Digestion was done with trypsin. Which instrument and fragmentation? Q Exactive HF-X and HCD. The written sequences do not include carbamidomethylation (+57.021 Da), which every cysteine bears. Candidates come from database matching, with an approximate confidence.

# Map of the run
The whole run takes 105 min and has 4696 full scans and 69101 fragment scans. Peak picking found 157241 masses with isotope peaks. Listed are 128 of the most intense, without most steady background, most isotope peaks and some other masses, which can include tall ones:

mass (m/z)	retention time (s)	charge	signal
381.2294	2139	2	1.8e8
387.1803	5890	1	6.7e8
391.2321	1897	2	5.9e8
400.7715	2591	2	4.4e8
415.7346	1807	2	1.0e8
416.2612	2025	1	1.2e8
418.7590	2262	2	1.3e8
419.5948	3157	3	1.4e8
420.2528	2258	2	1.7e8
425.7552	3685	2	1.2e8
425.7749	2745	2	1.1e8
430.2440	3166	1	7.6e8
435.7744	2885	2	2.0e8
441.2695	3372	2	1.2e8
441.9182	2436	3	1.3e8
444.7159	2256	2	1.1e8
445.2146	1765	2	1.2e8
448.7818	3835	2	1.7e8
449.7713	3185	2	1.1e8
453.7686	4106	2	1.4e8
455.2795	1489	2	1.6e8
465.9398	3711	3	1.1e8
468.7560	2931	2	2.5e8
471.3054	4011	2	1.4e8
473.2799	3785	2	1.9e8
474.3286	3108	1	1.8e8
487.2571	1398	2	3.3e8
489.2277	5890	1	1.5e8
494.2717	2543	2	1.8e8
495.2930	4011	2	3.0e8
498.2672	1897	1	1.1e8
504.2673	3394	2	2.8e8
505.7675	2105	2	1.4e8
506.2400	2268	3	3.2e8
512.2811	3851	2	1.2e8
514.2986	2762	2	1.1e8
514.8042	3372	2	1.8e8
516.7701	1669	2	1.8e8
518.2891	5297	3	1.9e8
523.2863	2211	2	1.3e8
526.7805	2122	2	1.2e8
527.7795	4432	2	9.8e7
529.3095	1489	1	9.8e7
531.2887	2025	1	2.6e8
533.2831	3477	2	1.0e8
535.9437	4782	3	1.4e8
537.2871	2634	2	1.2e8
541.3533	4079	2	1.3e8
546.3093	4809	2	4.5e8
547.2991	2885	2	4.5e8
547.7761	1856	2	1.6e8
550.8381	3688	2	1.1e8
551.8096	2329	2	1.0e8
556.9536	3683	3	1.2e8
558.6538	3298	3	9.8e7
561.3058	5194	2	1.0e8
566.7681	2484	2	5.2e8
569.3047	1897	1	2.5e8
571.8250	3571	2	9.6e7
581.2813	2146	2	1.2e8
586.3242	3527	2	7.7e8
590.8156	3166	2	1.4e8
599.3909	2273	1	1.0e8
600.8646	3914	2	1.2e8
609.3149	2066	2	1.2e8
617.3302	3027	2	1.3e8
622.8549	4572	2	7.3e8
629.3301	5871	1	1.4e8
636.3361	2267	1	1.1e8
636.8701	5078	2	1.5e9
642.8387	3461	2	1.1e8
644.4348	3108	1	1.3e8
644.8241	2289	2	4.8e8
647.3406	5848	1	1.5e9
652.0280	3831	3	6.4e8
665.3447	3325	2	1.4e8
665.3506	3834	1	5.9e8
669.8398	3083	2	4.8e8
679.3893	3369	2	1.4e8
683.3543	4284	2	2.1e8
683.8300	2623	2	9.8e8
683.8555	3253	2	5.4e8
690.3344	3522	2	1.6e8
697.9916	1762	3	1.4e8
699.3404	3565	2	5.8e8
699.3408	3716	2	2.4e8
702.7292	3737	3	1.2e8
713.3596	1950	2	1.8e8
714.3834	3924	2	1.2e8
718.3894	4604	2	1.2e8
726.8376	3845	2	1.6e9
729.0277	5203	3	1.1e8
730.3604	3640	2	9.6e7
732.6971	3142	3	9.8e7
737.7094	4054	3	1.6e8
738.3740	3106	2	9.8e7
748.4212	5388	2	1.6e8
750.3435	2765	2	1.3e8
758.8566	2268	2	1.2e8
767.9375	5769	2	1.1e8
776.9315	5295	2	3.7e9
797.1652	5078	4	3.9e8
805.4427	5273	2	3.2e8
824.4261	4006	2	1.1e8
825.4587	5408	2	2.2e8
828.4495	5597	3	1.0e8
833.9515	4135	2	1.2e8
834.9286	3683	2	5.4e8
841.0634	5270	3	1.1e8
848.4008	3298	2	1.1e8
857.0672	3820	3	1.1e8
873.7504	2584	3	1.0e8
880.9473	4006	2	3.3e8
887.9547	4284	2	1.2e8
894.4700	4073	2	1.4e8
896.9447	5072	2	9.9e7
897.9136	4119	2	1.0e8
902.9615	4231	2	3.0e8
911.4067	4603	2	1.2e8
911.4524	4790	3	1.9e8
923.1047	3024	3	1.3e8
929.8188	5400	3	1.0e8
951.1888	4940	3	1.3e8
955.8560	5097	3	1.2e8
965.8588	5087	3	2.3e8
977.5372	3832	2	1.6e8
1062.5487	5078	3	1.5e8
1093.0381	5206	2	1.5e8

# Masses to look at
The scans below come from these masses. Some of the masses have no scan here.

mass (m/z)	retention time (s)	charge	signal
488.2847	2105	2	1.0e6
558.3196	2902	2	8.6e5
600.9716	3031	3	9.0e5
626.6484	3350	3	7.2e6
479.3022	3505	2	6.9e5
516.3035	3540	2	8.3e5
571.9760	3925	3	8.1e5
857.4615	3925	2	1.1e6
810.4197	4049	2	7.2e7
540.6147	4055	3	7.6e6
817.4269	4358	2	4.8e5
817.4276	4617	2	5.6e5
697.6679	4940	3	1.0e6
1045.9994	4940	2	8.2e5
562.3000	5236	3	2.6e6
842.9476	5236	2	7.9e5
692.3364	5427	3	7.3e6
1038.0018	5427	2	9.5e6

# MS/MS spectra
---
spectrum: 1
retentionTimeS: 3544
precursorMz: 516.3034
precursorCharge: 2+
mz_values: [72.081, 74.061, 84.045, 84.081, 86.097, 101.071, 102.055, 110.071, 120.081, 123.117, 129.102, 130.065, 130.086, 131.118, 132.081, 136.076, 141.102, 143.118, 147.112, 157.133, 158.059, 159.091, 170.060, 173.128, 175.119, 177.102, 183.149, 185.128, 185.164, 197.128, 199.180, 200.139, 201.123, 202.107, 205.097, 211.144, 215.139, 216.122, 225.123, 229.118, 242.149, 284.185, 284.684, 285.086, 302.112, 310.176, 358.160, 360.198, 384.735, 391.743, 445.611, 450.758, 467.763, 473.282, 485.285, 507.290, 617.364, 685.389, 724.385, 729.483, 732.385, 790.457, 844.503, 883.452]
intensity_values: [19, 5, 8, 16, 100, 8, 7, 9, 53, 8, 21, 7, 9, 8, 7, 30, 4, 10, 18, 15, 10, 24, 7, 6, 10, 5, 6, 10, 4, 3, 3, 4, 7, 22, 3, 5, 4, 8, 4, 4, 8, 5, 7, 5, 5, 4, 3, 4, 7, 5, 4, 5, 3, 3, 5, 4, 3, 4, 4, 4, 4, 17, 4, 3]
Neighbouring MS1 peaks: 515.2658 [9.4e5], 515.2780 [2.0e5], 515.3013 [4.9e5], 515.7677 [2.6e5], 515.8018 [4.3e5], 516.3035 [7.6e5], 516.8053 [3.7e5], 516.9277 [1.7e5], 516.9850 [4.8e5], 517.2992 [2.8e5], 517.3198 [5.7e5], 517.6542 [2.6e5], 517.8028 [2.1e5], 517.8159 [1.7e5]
Assigned peaks: 175.12 y1 +R; 360.20 y3 +QG; 473.28 y4 +I; 790.46 y7 +GFL; 242.15 b2 +IQ; 225.12 b2-NH3; 84.05 immonium Q-NH3; 86.10 immonium L/I; 101.07 immonium Q; 120.08 immonium F
Possible identities:
1. IQGFLIQGR: unlikely

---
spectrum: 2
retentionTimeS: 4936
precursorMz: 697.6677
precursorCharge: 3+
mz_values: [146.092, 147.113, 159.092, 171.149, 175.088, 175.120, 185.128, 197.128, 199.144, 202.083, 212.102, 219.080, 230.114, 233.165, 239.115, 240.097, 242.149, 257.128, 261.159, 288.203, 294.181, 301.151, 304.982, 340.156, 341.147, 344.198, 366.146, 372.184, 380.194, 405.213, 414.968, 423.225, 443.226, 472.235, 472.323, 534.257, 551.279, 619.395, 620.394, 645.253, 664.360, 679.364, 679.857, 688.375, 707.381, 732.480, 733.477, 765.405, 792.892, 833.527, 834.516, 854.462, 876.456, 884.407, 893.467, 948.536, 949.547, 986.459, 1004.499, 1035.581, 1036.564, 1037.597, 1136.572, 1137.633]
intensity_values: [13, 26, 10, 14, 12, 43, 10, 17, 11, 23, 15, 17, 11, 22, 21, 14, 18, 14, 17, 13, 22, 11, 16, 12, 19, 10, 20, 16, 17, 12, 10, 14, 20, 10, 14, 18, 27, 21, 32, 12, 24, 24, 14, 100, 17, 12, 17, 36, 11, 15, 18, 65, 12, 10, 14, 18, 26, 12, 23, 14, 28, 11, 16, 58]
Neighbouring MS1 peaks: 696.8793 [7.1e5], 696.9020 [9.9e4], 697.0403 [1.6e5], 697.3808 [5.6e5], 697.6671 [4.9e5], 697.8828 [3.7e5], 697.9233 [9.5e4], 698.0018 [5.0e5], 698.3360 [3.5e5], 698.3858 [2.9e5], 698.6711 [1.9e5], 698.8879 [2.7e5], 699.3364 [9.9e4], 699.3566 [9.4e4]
Assigned peaks: 147.11 y1 +K; 294.18 y2 +F; 423.23 y3 +E; 551.28 y4 +Q; 664.36 y5 +I; 765.41 y6 +T; 893.47 y7 +Q; 1136.57 y9 +DQ; 230.11 b3 +AAS; 443.23 b5 +NV; 405.21 y3-H2O; 534.26 y4-NH3; 876.46 y7-NH3; 1004.50 y8-NH3; 212.10 b3-H2O; 301.15 int(SNV); 366.15 int(FAM[+15.9949])
Possible identities:
1. AASNVFAM[+15.9949]FDQQTIQEFK: confident

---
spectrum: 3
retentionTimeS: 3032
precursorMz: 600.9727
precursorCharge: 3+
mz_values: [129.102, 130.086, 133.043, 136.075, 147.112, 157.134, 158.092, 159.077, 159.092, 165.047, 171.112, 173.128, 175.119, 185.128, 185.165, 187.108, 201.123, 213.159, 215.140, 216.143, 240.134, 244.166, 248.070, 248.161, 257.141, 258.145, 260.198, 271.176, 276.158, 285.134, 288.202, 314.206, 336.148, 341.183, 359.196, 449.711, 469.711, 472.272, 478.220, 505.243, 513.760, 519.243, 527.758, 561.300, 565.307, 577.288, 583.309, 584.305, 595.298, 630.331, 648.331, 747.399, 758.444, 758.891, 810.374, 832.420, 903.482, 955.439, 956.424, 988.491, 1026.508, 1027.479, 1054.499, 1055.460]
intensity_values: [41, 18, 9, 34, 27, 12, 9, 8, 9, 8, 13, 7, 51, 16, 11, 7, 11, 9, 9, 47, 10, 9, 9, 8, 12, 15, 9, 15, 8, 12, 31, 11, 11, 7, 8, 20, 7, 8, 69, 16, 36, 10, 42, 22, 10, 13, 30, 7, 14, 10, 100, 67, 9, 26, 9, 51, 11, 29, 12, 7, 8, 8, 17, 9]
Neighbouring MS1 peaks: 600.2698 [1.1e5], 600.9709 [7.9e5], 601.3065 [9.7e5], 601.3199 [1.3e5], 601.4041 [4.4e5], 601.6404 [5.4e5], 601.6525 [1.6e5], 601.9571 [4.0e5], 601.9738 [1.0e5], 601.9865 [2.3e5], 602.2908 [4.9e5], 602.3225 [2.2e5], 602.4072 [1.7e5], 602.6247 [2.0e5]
Assigned peaks: 175.12 y1 +R; 288.20 y2 +L; 561.30 y5 +SGE; 648.33 y6 +S; 747.40 y7 +V; 903.48 y9 +GV; 758.89 y14++; 832.42 y15++ +F; 285.13 b2 +HF; 336.15 b5++ +DRD; 449.71 b7++ +LN; 955.44 b8 +G; 478.22 b8++; 1054.50 b9 +V; 527.76 b9++; 577.29 b10++ +V; 158.09 y1-NH3; 271.18 y2-NH3; 630.33 y6-H2O; 469.71 b8-NH3++; 519.24 b9-NH3++; 257.14 a2; 1026.51 a9; 595.30 prec-NH3+++; 187.11 int(VS)
Possible identities:
1. HFDRDLNGVVSSGELR: confident

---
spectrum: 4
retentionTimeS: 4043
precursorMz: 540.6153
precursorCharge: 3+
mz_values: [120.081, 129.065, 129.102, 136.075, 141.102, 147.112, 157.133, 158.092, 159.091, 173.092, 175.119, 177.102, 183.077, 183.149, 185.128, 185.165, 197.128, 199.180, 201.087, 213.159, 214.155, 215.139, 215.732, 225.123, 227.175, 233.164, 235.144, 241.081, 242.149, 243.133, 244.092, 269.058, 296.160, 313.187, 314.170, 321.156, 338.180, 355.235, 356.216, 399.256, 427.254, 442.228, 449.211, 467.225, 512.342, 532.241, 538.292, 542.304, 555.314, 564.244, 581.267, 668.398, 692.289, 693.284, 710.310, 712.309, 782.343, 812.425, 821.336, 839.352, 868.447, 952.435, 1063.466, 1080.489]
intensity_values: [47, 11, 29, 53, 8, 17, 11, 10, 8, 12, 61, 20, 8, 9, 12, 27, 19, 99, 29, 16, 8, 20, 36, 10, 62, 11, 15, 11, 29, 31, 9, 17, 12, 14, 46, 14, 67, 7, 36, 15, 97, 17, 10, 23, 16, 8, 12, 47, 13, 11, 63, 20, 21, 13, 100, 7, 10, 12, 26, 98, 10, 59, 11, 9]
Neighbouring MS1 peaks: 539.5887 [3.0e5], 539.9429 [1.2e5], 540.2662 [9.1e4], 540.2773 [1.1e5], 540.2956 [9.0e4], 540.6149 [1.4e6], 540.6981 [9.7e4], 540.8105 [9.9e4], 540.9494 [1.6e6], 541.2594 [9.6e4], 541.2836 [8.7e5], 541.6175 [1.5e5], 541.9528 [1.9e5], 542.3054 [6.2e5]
Assigned peaks: 175.12 y1 +R; 338.18 y2 +Y; 467.23 y3 +E; 581.27 y4 +N; 710.31 y5 +E; 839.35 y6 +E; 952.44 y7 +L; 1080.49 y8 +Q; 227.18 b2 +LI; 356.22 b3 +E; 427.25 b4 +A; 668.40 b6 +LQ; 158.09 y1-NH3; 321.16 y2-NH3; 449.21 y3-H2O; 564.24 y4-NH3; 693.28 y5-NH3; 821.34 y6-H2O; 1063.47 y8-NH3; 532.24 y8-NH3++; 199.18 a2; 399.26 a4; 157.13 int(AL-CO); 173.09 int(EA-CO); 183.08 int(EA-H2O); 185.13 int(AL); 201.09 int(EA); 214.16 int(LQ-CO); 215.14 int(IE-CO); 225.12 int(IE-H2O); 242.15 int(LQ); 243.13 int(IE); 244.09 int(EN); 296.16 int(IEA-H2O); 313.19 int(ALQ); 314.17 int(IEA); 355.24 int(LQL); 442.23 int(EALQ); 136.08 immonium Y
Possible identities:
1. LIEALQLEENEYR: confident

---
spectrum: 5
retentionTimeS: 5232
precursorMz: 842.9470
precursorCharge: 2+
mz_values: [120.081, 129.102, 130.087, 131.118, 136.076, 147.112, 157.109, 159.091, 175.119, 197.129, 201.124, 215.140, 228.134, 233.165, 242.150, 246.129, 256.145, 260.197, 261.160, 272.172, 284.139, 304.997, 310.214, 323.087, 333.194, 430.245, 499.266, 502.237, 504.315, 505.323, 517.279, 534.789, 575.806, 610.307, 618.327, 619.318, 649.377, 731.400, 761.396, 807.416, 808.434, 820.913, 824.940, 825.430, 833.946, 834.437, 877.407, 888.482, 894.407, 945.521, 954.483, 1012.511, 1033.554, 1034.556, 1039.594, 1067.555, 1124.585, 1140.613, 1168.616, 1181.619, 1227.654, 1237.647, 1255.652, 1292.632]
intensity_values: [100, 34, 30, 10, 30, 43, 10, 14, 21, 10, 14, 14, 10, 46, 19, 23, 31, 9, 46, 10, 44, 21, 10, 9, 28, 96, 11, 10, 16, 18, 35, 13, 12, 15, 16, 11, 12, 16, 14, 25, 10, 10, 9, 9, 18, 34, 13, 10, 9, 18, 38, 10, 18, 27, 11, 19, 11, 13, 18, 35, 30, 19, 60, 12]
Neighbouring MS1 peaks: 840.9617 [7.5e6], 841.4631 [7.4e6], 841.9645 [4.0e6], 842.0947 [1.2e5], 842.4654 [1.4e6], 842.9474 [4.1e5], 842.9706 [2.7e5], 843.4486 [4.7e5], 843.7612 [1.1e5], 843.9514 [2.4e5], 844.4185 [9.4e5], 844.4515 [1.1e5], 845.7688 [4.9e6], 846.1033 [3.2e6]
Assigned peaks: 147.11 y1 +K; 333.19 y2 +W; 430.25 y3 +P; 517.28 y4 +S; 618.33 y5 +T; 731.40 y6 +L; 807.42 b7; 954.48 b8 +F; 1067.56 b9 +L; 1168.62 b10 +T; 1255.65 b11 +S; 129.10 y1-H2O; 130.09 y1-NH3; 499.27 y4-H2O; 575.81 b10-H2O++; 1237.65 b11-H2O; 619.32 b11-H2O++; 1227.65 a11; 833.95 prec-H2O++; 834.44 prec-NH3++; 197.13 int(LT-H2O); 215.14 int(LT); 233.17 int(FL-CO); 256.15 int(PW-CO); 261.16 int(FL); 284.14 int(PW); 120.08 immonium F; 159.09 immonium W
Possible identities:
1. RPATSFFFLTSPWK: confident

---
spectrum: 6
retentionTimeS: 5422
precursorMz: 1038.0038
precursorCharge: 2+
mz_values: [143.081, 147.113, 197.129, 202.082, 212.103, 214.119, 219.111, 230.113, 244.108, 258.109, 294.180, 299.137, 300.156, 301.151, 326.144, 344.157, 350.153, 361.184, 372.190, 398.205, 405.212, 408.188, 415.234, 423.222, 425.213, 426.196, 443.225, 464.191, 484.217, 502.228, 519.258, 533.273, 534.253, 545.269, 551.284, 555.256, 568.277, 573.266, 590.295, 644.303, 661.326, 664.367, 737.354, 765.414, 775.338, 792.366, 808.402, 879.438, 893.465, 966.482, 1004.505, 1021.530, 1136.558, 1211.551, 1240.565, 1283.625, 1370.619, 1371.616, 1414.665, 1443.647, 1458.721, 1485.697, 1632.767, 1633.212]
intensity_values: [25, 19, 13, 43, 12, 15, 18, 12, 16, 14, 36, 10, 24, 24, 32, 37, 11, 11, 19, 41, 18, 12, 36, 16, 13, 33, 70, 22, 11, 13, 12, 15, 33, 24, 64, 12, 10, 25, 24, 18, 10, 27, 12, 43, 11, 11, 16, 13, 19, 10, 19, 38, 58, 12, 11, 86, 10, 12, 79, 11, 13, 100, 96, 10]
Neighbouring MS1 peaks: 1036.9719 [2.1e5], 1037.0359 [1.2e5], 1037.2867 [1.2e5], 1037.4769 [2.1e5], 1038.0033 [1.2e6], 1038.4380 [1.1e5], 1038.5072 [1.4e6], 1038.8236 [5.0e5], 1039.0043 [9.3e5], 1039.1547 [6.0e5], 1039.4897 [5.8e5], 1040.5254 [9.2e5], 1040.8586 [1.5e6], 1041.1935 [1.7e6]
Relative to scan 2, the neutral mass is about 15.99 Da lighter. Shared peaks include scan 2's y1, y2, y3, y4, y5, y6, y7 and y9.
Assigned peaks: 147.11 y1 +K; 294.18 y2 +F; 423.22 y3 +E; 551.28 y4 +Q; 664.37 y5 +I; 765.41 y6 +T; 893.47 y7 +Q; 1021.53 y8 +Q; 1136.56 y9 +D; 1283.63 y10 +F; 1414.67 y11 +M; 1485.70 y12 +A; 1632.77 y13 +F; 143.08 b2 +AA; 230.11 b3 +S; 344.16 b4 +N; 443.23 b5 +V; 590.30 b6 +F; 661.33 b7 +A; 792.37 b8 +M; 405.21 y3-H2O; 533.27 y4-H2O; 534.25 y4-NH3; 1004.51 y8-NH3; 212.10 b3-H2O; 326.14 b4-H2O; 425.21 b5-H2O; 426.20 b5-NH3; 573.27 b6-NH3; 644.30 b7-NH3; 775.34 b8-NH3; 202.08 int(SN); 214.12 int(NV); 219.11 int(FA); 258.11 int(QE); 301.15 int(SNV); 350.15 int(FAM); 361.18 int(NVF); 372.19 int(ASNV)
Possible identities:
1. AASNVFAMFDQQTIQEFK: confident

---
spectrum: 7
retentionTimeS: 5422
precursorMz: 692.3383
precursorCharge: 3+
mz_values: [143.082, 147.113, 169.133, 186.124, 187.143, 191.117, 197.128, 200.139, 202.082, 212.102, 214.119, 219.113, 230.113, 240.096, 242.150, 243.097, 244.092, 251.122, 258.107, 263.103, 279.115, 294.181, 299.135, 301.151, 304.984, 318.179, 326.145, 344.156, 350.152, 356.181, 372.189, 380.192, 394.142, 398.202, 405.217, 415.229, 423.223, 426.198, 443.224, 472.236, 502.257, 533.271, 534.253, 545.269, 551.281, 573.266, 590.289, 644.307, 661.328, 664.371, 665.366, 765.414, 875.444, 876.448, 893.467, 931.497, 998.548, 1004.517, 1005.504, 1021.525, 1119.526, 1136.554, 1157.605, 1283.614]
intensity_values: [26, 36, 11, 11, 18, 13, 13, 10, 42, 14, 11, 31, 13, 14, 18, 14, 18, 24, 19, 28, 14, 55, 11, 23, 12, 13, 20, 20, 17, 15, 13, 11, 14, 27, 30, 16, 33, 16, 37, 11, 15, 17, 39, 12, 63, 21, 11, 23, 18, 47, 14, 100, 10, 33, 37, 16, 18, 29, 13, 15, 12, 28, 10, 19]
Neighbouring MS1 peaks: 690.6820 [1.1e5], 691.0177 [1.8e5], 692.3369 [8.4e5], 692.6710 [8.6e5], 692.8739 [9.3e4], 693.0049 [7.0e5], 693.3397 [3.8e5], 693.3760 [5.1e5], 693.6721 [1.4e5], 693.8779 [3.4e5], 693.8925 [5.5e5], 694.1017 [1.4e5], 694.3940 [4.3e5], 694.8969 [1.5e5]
The same neutral mass as scan 6, in a different charge state and at about the same time. Shared peaks include that scan's y3, y4, y5, y6, y7, y8, y9 and y10.
Assigned peaks: 147.11 y1 +K; 294.18 y2 +F; 423.22 y3 +E; 551.28 y4 +Q; 664.37 y5 +I; 765.41 y6 +T; 893.47 y7 +Q; 1021.53 y8 +Q; 1136.55 y9 +D; 1283.61 y10 +F; 143.08 b2 +AA; 230.11 b3 +S; 344.16 b4 +N; 443.22 b5 +V; 590.29 b6 +F; 661.33 b7 +A; 405.22 y3-H2O; 533.27 y4-H2O; 534.25 y4-NH3; 876.45 y7-NH3; 502.26 y8-H2O++; 1119.53 y9-NH3; 212.10 b3-H2O; 326.15 b4-H2O; 426.20 b5-NH3; 573.27 b6-NH3; 644.31 b7-NH3; 415.23 a5; 186.12 int(NV-CO); 191.12 int(FA-CO); 202.08 int(SN); 214.12 int(NV); 219.11 int(FA); 240.10 int(QE-H2O); 242.15 int(IQ); 244.09 int(DQ); 251.12 int(MF-CO); 258.11 int(QE); 263.10 int(FD); 279.12 int(MF); 301.15 int(SNV); 318.18 int(VFA); 350.15 int(FAM); 372.19 int(ASNV); 394.14 int(MFD); 472.24 int(TIQE)
Possible identities:
1. AASNVFAMFDQQTIQEFK: confident

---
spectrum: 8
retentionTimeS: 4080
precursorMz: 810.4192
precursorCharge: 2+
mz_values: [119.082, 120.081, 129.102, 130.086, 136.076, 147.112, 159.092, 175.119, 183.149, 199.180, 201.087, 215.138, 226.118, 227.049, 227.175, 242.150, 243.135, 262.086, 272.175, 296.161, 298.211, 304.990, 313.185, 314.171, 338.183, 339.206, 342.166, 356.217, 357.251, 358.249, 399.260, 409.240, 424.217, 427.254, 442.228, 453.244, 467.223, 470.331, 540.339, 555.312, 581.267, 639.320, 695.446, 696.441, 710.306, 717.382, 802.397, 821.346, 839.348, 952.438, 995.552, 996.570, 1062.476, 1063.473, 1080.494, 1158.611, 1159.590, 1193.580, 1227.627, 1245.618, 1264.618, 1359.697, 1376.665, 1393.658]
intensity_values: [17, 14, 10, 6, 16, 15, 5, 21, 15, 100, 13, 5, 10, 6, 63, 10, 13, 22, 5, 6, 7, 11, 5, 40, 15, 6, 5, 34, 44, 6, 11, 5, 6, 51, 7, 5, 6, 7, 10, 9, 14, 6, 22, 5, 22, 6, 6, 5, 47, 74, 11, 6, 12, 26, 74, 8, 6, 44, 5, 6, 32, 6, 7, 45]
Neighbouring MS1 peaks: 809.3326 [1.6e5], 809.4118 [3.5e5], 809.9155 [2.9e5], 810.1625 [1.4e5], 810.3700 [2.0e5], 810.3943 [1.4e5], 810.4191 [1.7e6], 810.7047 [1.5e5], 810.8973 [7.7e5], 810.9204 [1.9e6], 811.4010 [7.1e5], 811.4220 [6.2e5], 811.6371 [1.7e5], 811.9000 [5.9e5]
Same neutral mass as scan 4, at another charge. Recurring here: scan 4's y1, y2, y3, y4, y5, y6, y7 and y8.
Assigned peaks: 175.12 y1 +R; 338.18 y2 +Y; 467.22 y3 +E; 581.27 y4 +N; 710.31 y5 +E; 839.35 y6 +E; 952.44 y7 +L; 1080.49 y8 +Q; 1193.58 y9 +L; 1264.62 y10 +A; 1393.66 y11 +E; 227.18 b2 +LI; 356.22 b3 +E; 427.25 b4 +A; 540.34 b5 +L; 821.35 y6-H2O; 1062.48 y8-H2O; 1063.47 y8-NH3; 409.24 b4-H2O; 199.18 a2; 399.26 a4; 201.09 int(EA); 215.14 int(IE-CO); 242.15 int(LQ); 243.14 int(IE); 296.16 int(IEA-H2O); 313.19 int(ALQ); 314.17 int(IEA); 442.23 int(EALQ); 136.08 immonium Y
Possible identities:
1. LIEALQLEENEYR: confident

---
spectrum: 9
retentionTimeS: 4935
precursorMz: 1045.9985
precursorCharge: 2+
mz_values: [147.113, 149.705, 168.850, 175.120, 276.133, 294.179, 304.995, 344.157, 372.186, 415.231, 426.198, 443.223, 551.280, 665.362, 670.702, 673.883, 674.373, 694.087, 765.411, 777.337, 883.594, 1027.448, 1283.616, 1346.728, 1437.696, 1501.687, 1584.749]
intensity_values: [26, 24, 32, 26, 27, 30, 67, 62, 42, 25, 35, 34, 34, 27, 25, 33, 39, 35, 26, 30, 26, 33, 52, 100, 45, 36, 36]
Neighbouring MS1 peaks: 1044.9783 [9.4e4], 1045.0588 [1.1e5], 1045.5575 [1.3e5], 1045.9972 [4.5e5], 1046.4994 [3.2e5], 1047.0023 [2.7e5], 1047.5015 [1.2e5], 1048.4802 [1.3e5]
The same neutral mass as scan 2, in a different charge state and at about the same time. Recurring here: scan 2's b5, y1, y2, y4 and y6.
Assigned peaks: 147.11 y1 +K; 294.18 y2 +F; 551.28 y4 +QE; 765.41 y6 +TI; 1283.62 y10; 1501.69 y12 +AM[+15.9949]; 344.16 b4; 443.22 b5 +V; 1437.70 y12-CH4SO; 426.20 b5-NH3; 415.23 a5; 372.19 int(ASNV)
Possible identities:
1. AASNVFAM[+15.9949]FDQQTIQEFK: probable

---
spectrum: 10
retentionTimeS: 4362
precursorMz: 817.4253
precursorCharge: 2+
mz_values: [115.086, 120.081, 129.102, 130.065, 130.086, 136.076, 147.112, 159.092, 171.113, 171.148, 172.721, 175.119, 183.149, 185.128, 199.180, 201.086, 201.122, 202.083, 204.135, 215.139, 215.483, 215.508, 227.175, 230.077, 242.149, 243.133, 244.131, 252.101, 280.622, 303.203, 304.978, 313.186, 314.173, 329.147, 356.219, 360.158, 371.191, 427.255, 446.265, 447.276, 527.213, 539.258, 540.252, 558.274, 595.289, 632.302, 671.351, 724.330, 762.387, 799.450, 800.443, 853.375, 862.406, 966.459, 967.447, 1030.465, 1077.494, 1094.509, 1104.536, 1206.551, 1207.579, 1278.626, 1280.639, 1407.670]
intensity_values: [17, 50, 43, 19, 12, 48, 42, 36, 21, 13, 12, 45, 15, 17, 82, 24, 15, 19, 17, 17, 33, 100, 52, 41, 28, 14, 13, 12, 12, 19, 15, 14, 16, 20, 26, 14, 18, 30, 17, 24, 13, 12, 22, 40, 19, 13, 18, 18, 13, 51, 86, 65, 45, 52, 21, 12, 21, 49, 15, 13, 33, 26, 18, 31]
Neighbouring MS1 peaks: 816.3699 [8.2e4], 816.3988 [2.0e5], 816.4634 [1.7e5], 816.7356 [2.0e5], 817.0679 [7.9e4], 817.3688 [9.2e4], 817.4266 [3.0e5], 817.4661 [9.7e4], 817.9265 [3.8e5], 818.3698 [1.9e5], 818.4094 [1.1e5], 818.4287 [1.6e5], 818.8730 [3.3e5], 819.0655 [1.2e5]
Against scan 4, the neutral mass is about 14.01 Da heavier. Shared peaks include that scan's b2, b3, b4 and y1. Shifted by that mass: that scan's y4 to 595.29, y5 to 724.33, y6 to 853.38, y7 to 966.46, y8 to 1094.51.
Assigned peaks: 175.12 y1 +R; 595.29 y4 +NE[+14.0157]Y; 724.33 y5 +E; 853.38 y6 +E; 966.46 y7 +L; 1094.51 y8 +Q; 1207.58 y9 +L; 1278.63 y10 +A; 1407.67 y11 +E; 227.18 b2 +LI; 356.22 b3 +E; 427.26 b4 +A; 1077.49 y8-NH3; 199.18 a2; 313.19 int(ALQ); 314.17 int(IEA); 371.19 int(QLE); 136.08 immonium Y
Possible identities:
1. LIEALQLEENE[+14.0157]YR: likely
2. LIEALQLEE[+14.0157]NEYR: unlikely
The doubt is over which residue is modified.

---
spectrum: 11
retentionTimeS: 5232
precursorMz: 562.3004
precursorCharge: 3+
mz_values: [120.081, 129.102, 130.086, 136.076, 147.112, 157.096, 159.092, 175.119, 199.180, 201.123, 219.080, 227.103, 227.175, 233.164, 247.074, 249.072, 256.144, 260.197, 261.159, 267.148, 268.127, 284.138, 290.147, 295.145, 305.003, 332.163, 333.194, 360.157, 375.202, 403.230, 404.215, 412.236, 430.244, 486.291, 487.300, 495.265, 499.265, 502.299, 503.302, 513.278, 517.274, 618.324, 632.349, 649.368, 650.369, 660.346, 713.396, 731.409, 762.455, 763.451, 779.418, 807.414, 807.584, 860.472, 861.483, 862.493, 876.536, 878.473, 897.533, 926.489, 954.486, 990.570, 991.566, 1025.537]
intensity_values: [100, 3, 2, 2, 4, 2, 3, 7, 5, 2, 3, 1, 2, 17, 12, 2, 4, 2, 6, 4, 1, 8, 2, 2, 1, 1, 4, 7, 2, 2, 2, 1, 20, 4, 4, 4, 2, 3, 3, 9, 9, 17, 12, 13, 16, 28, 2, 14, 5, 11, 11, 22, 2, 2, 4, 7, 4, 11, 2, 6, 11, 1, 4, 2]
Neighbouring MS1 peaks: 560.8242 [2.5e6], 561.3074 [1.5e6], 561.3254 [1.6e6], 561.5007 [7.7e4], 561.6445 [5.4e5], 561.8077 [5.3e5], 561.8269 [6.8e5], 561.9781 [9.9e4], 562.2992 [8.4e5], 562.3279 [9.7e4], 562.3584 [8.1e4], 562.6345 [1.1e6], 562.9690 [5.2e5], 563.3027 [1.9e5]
Same neutral mass as scan 5, in a different charge state and at about the same time. The peaks in common include scan 5's b7, b8, y1, y2, y3, y4, y5 and y6.
Assigned peaks: 147.11 y1 +K; 333.19 y2 +W; 430.24 y3 +P; 517.27 y4 +S; 618.32 y5 +T; 731.41 y6 +L; 878.47 y7 +F; 1025.54 y8 +F; 513.28 b5; 660.35 b6 +F; 807.41 b7 +F; 404.22 b7++; 954.49 b8 +F; 129.10 y1-H2O; 130.09 y1-NH3; 412.24 y3-H2O; 499.27 y4-H2O; 713.40 y6-H2O; 860.47 y7-H2O; 495.27 b5-H2O; 632.35 a6; 779.42 a7; 926.49 a8; 233.16 int(FL-CO); 256.14 int(PW-CO); 261.16 int(FL); 267.15 int(FF-CO); 284.14 int(PW); 295.15 int(FF); 120.08 immonium F; 159.09 immonium W
Possible identities:
1. RPATSFFFLTSPWK: confident
Likely interfering peptide: MDIIFVLDR [z=2] - 175.12 y1; 247.07 b2; 290.15 y2; 360.16 b3; 403.23 y3; 502.30 y4; 649.37 y5; 762.46 y6

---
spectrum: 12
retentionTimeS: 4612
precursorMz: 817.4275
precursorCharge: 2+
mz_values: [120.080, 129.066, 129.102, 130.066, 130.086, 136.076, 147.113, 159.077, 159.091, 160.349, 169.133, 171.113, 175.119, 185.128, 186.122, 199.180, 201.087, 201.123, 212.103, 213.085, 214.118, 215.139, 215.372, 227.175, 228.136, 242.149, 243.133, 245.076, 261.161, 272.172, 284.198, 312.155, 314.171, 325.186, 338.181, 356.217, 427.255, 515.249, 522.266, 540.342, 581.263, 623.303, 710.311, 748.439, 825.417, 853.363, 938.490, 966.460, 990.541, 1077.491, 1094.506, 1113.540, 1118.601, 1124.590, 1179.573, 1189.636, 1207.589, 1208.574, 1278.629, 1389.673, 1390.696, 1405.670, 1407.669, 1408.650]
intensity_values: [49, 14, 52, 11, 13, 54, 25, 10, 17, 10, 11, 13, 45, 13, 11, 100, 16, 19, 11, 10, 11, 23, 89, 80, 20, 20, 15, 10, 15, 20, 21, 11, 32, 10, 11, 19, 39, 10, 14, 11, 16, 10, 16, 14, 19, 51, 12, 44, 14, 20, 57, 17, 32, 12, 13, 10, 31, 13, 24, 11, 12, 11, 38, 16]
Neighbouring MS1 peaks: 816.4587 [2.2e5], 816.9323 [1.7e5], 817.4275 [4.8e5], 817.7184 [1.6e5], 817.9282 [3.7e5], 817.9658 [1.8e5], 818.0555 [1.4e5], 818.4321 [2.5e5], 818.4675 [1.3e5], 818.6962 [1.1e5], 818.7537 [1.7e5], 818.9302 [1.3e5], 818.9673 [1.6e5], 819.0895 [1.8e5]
Against scan 4, the neutral mass is about 14.02 Da heavier. Shared peaks include that scan's b2, b3, b4, y1, y2, y4 and y5. Moved by the same mass: scan 4's y6 to 853.36, y7 to 966.46, y8 to 1094.51.
Assigned peaks: 175.12 y1 +R; 338.18 y2 +Y; 581.26 y4 +NE; 710.31 y5 +E; 853.36 y6 +E[+14.0157]; 966.46 y7 +L; 1094.51 y8 +Q; 1207.59 y9 +L; 1278.63 y10 +A; 1407.67 y11 +E; 227.18 b2 +LI; 356.22 b3 +E; 427.26 b4 +A; 540.34 b5 +L; 1077.49 y8-NH3; 1389.67 y11-H2O; 199.18 a2; 185.13 int(AL); 201.09 int(EA); 215.14 int(IE-CO); 242.15 int(LQ); 243.13 int(IE); 314.17 int(IEA); 136.08 immonium Y
Possible identities:
1. LIEALQLE[+14.0157]ENEYR: probable

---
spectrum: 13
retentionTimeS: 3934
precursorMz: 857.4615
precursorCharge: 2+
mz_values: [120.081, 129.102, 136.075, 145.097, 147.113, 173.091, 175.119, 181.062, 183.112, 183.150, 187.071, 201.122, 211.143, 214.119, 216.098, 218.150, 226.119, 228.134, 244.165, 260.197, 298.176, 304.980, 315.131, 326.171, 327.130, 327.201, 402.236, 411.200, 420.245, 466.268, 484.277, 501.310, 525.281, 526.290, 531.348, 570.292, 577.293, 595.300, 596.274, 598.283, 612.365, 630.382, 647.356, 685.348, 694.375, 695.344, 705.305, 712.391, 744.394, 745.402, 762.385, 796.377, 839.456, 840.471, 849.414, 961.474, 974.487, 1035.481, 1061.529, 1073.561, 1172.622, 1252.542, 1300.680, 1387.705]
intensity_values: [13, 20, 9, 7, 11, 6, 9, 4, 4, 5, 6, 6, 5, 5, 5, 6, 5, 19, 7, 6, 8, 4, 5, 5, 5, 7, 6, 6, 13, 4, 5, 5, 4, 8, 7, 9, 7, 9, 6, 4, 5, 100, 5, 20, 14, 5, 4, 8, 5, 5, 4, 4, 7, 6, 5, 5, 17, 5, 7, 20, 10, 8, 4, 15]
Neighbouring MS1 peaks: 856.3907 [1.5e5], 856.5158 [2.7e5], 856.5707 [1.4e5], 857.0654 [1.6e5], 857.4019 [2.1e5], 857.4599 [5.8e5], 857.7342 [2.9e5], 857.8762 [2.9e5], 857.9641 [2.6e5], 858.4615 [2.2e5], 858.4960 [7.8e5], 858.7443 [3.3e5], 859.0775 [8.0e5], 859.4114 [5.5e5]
Assigned peaks: 175.12 y1 +R; 501.31 y4 +LVN; 744.39 y6 +QD; 974.49 y8 +TE; 1073.56 y9 +V; 1172.62 y10 +V; 1300.68 y11 +Q; 1387.71 y12 +S; 694.38 y12++; 228.13 b2 +IN; 327.20 b3 +V; 685.35 y12-H2O++
Possible identities:
1. INVSQVVTEQDLVNR: confident

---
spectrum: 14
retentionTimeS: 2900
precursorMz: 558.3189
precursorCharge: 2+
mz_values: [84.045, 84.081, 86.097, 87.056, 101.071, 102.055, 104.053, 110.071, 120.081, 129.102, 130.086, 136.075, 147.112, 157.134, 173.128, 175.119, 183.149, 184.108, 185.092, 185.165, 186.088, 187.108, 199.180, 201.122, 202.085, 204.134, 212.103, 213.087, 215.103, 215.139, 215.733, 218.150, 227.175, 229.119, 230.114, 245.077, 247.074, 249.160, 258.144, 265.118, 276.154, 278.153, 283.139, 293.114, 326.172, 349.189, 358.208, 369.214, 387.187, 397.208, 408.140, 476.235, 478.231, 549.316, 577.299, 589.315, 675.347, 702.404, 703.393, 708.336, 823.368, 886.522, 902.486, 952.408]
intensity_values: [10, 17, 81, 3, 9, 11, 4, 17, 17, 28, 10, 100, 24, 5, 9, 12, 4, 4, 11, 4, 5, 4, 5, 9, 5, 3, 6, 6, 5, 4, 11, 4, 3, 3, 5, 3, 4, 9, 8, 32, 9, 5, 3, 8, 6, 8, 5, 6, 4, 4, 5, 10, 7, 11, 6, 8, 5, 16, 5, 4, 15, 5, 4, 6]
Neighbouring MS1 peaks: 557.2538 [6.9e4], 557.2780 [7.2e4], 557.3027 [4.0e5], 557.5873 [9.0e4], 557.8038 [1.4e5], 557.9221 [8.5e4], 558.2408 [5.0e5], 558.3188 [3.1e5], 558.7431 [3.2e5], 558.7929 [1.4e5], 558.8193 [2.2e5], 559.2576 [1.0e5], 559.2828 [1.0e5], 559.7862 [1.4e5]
Assigned peaks: 147.11 y1 +K; 276.15 y2 +E; 476.24 y4 +AE; 589.32 y5 +I; 702.40 y6 +I; 886.52 y8 +AI; 230.11 b2 +QT; 129.10 y1-H2O; 130.09 y1-NH3; 258.14 y2-H2O; 387.19 y3-H2O; 212.10 b2-H2O; 213.09 b2-NH3; 283.14 b3-H2O; 397.21 b4-NH3; 101.07 a1; 549.32 prec-H2O++; 84.05 immonium E-H2O; 84.08 immonium K-NH3; 86.10 immonium L/I; 102.06 immonium E
Possible identities:
1. QTAIIIAEEK: confident
Likely interfering peptide: YEDMVEAMK [z=2] - 278.15 y2; 293.11 b2; 349.19 y3; 408.14 b3; 478.23 y4; 577.30 y5; 708.34 y6; 823.37 y7; 952.41 y8

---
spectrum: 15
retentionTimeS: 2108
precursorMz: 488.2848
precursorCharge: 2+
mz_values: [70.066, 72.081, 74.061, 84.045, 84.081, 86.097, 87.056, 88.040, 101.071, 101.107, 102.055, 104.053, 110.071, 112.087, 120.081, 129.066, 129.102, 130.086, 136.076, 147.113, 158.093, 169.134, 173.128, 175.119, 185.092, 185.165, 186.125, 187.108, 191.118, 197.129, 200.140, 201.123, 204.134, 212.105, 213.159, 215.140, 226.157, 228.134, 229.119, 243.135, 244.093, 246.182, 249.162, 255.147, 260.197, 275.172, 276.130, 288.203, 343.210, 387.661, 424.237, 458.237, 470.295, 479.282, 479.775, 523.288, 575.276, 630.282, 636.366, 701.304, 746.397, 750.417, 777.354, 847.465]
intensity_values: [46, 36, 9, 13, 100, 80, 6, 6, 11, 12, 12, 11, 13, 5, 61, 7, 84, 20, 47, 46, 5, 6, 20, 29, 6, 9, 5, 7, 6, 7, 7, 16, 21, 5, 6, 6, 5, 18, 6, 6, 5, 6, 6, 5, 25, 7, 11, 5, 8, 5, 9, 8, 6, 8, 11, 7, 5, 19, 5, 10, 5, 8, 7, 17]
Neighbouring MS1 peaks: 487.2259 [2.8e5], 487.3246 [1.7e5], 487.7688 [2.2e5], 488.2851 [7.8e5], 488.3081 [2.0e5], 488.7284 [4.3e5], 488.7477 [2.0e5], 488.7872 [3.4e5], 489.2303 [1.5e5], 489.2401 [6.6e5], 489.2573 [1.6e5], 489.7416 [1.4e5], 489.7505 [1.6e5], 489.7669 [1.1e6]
Assigned peaks: 147.11 y1 +K; 204.13 y2 +G; 275.17 y3 +A; 523.29 y5 +TF; 636.37 y6 +I; 750.42 y7 +N; 847.47 y8 +P; 424.24 y8++; 226.16 b2 +KP; 129.10 y1-H2O; 130.09 y1-NH3; 186.13 y2-H2O; 187.11 y2-NH3; 101.11 a1; 479.28 prec-H2O++; 479.78 prec-NH3++; 70.07 immonium P; 74.06 immonium T; 84.08 immonium K-NH3; 86.10 immonium L/I; 87.06 immonium N; 120.08 immonium F
Possible identities:
1. KPNITFAGK: confident

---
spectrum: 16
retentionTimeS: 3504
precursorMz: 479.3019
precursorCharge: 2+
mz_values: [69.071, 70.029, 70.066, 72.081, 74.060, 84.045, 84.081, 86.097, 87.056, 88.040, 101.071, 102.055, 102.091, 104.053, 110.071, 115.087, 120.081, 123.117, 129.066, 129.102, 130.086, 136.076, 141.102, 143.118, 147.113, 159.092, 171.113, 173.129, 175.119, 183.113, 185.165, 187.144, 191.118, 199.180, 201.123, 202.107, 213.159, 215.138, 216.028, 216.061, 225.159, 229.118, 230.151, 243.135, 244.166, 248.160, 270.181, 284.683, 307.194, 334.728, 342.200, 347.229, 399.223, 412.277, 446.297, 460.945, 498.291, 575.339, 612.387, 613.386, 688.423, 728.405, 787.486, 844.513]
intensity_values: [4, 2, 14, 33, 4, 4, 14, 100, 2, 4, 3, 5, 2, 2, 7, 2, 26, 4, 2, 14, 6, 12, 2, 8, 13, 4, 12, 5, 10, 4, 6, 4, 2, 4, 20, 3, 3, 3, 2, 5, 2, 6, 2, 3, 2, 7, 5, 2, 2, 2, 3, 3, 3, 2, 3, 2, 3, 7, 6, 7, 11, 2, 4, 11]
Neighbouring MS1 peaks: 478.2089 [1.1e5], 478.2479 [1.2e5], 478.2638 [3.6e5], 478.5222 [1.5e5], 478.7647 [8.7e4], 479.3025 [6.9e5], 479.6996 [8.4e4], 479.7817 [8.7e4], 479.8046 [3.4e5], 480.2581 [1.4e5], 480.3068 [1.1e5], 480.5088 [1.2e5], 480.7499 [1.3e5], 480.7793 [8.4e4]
Assigned peaks: 147.11 y1 +K; 248.16 y2 +T; 347.23 y3 +V; 446.30 y4 +V; 575.34 y5 +E; 688.42 y6 +I; 787.49 y7 +V; 844.51 y8 +G; 171.11 b2 +IG; 270.18 b3 +V; 129.10 y1-H2O; 130.09 y1-NH3; 230.15 y2-H2O; 215.14 y4-NH3++; 143.12 a2; 173.13 int(VT-CO); 183.11 int(VT-H2O); 185.17 int(VI-CO); 201.12 int(VT); 213.16 int(VI); 229.12 int(EV); 243.14 int(IE); 342.20 int(VIE); 399.22 int(GVIE); 72.08 immonium V; 74.06 immonium T; 84.05 immonium E-H2O; 84.08 immonium K-NH3; 86.10 immonium L/I; 102.06 immonium E
Possible identities:
1. IGVIEVVTK: confident

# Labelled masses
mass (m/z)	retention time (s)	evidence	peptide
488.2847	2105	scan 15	KPNITFAGK
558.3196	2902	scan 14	QTAIIIAEEK
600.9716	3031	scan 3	HFDRDLNGVVSSGELR
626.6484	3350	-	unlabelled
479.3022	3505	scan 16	IGVIEVVTK
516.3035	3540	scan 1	IQGFLIQGR (only a guess)
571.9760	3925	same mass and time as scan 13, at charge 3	INVSQVVTEQDLVNR
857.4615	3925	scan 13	INVSQVVTEQDLVNR
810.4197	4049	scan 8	LIEALQLEENEYR
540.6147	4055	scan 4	LIEALQLEENEYR
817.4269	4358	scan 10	LIEALQLEENE[+14.0157]YR (site uncertain)
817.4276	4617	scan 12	LIEALQLE[+14.0157]ENEYR
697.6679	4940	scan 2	AASNVFAM[+15.9949]FDQQTIQEFK
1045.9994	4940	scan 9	AASNVFAM[+15.9949]FDQQTIQEFK
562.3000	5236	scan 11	RPATSFFFLTSPWK
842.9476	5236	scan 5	RPATSFFFLTSPWK
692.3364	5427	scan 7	AASNVFAMFDQQTIQEFK
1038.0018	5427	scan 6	AASNVFAMFDQQTIQEFK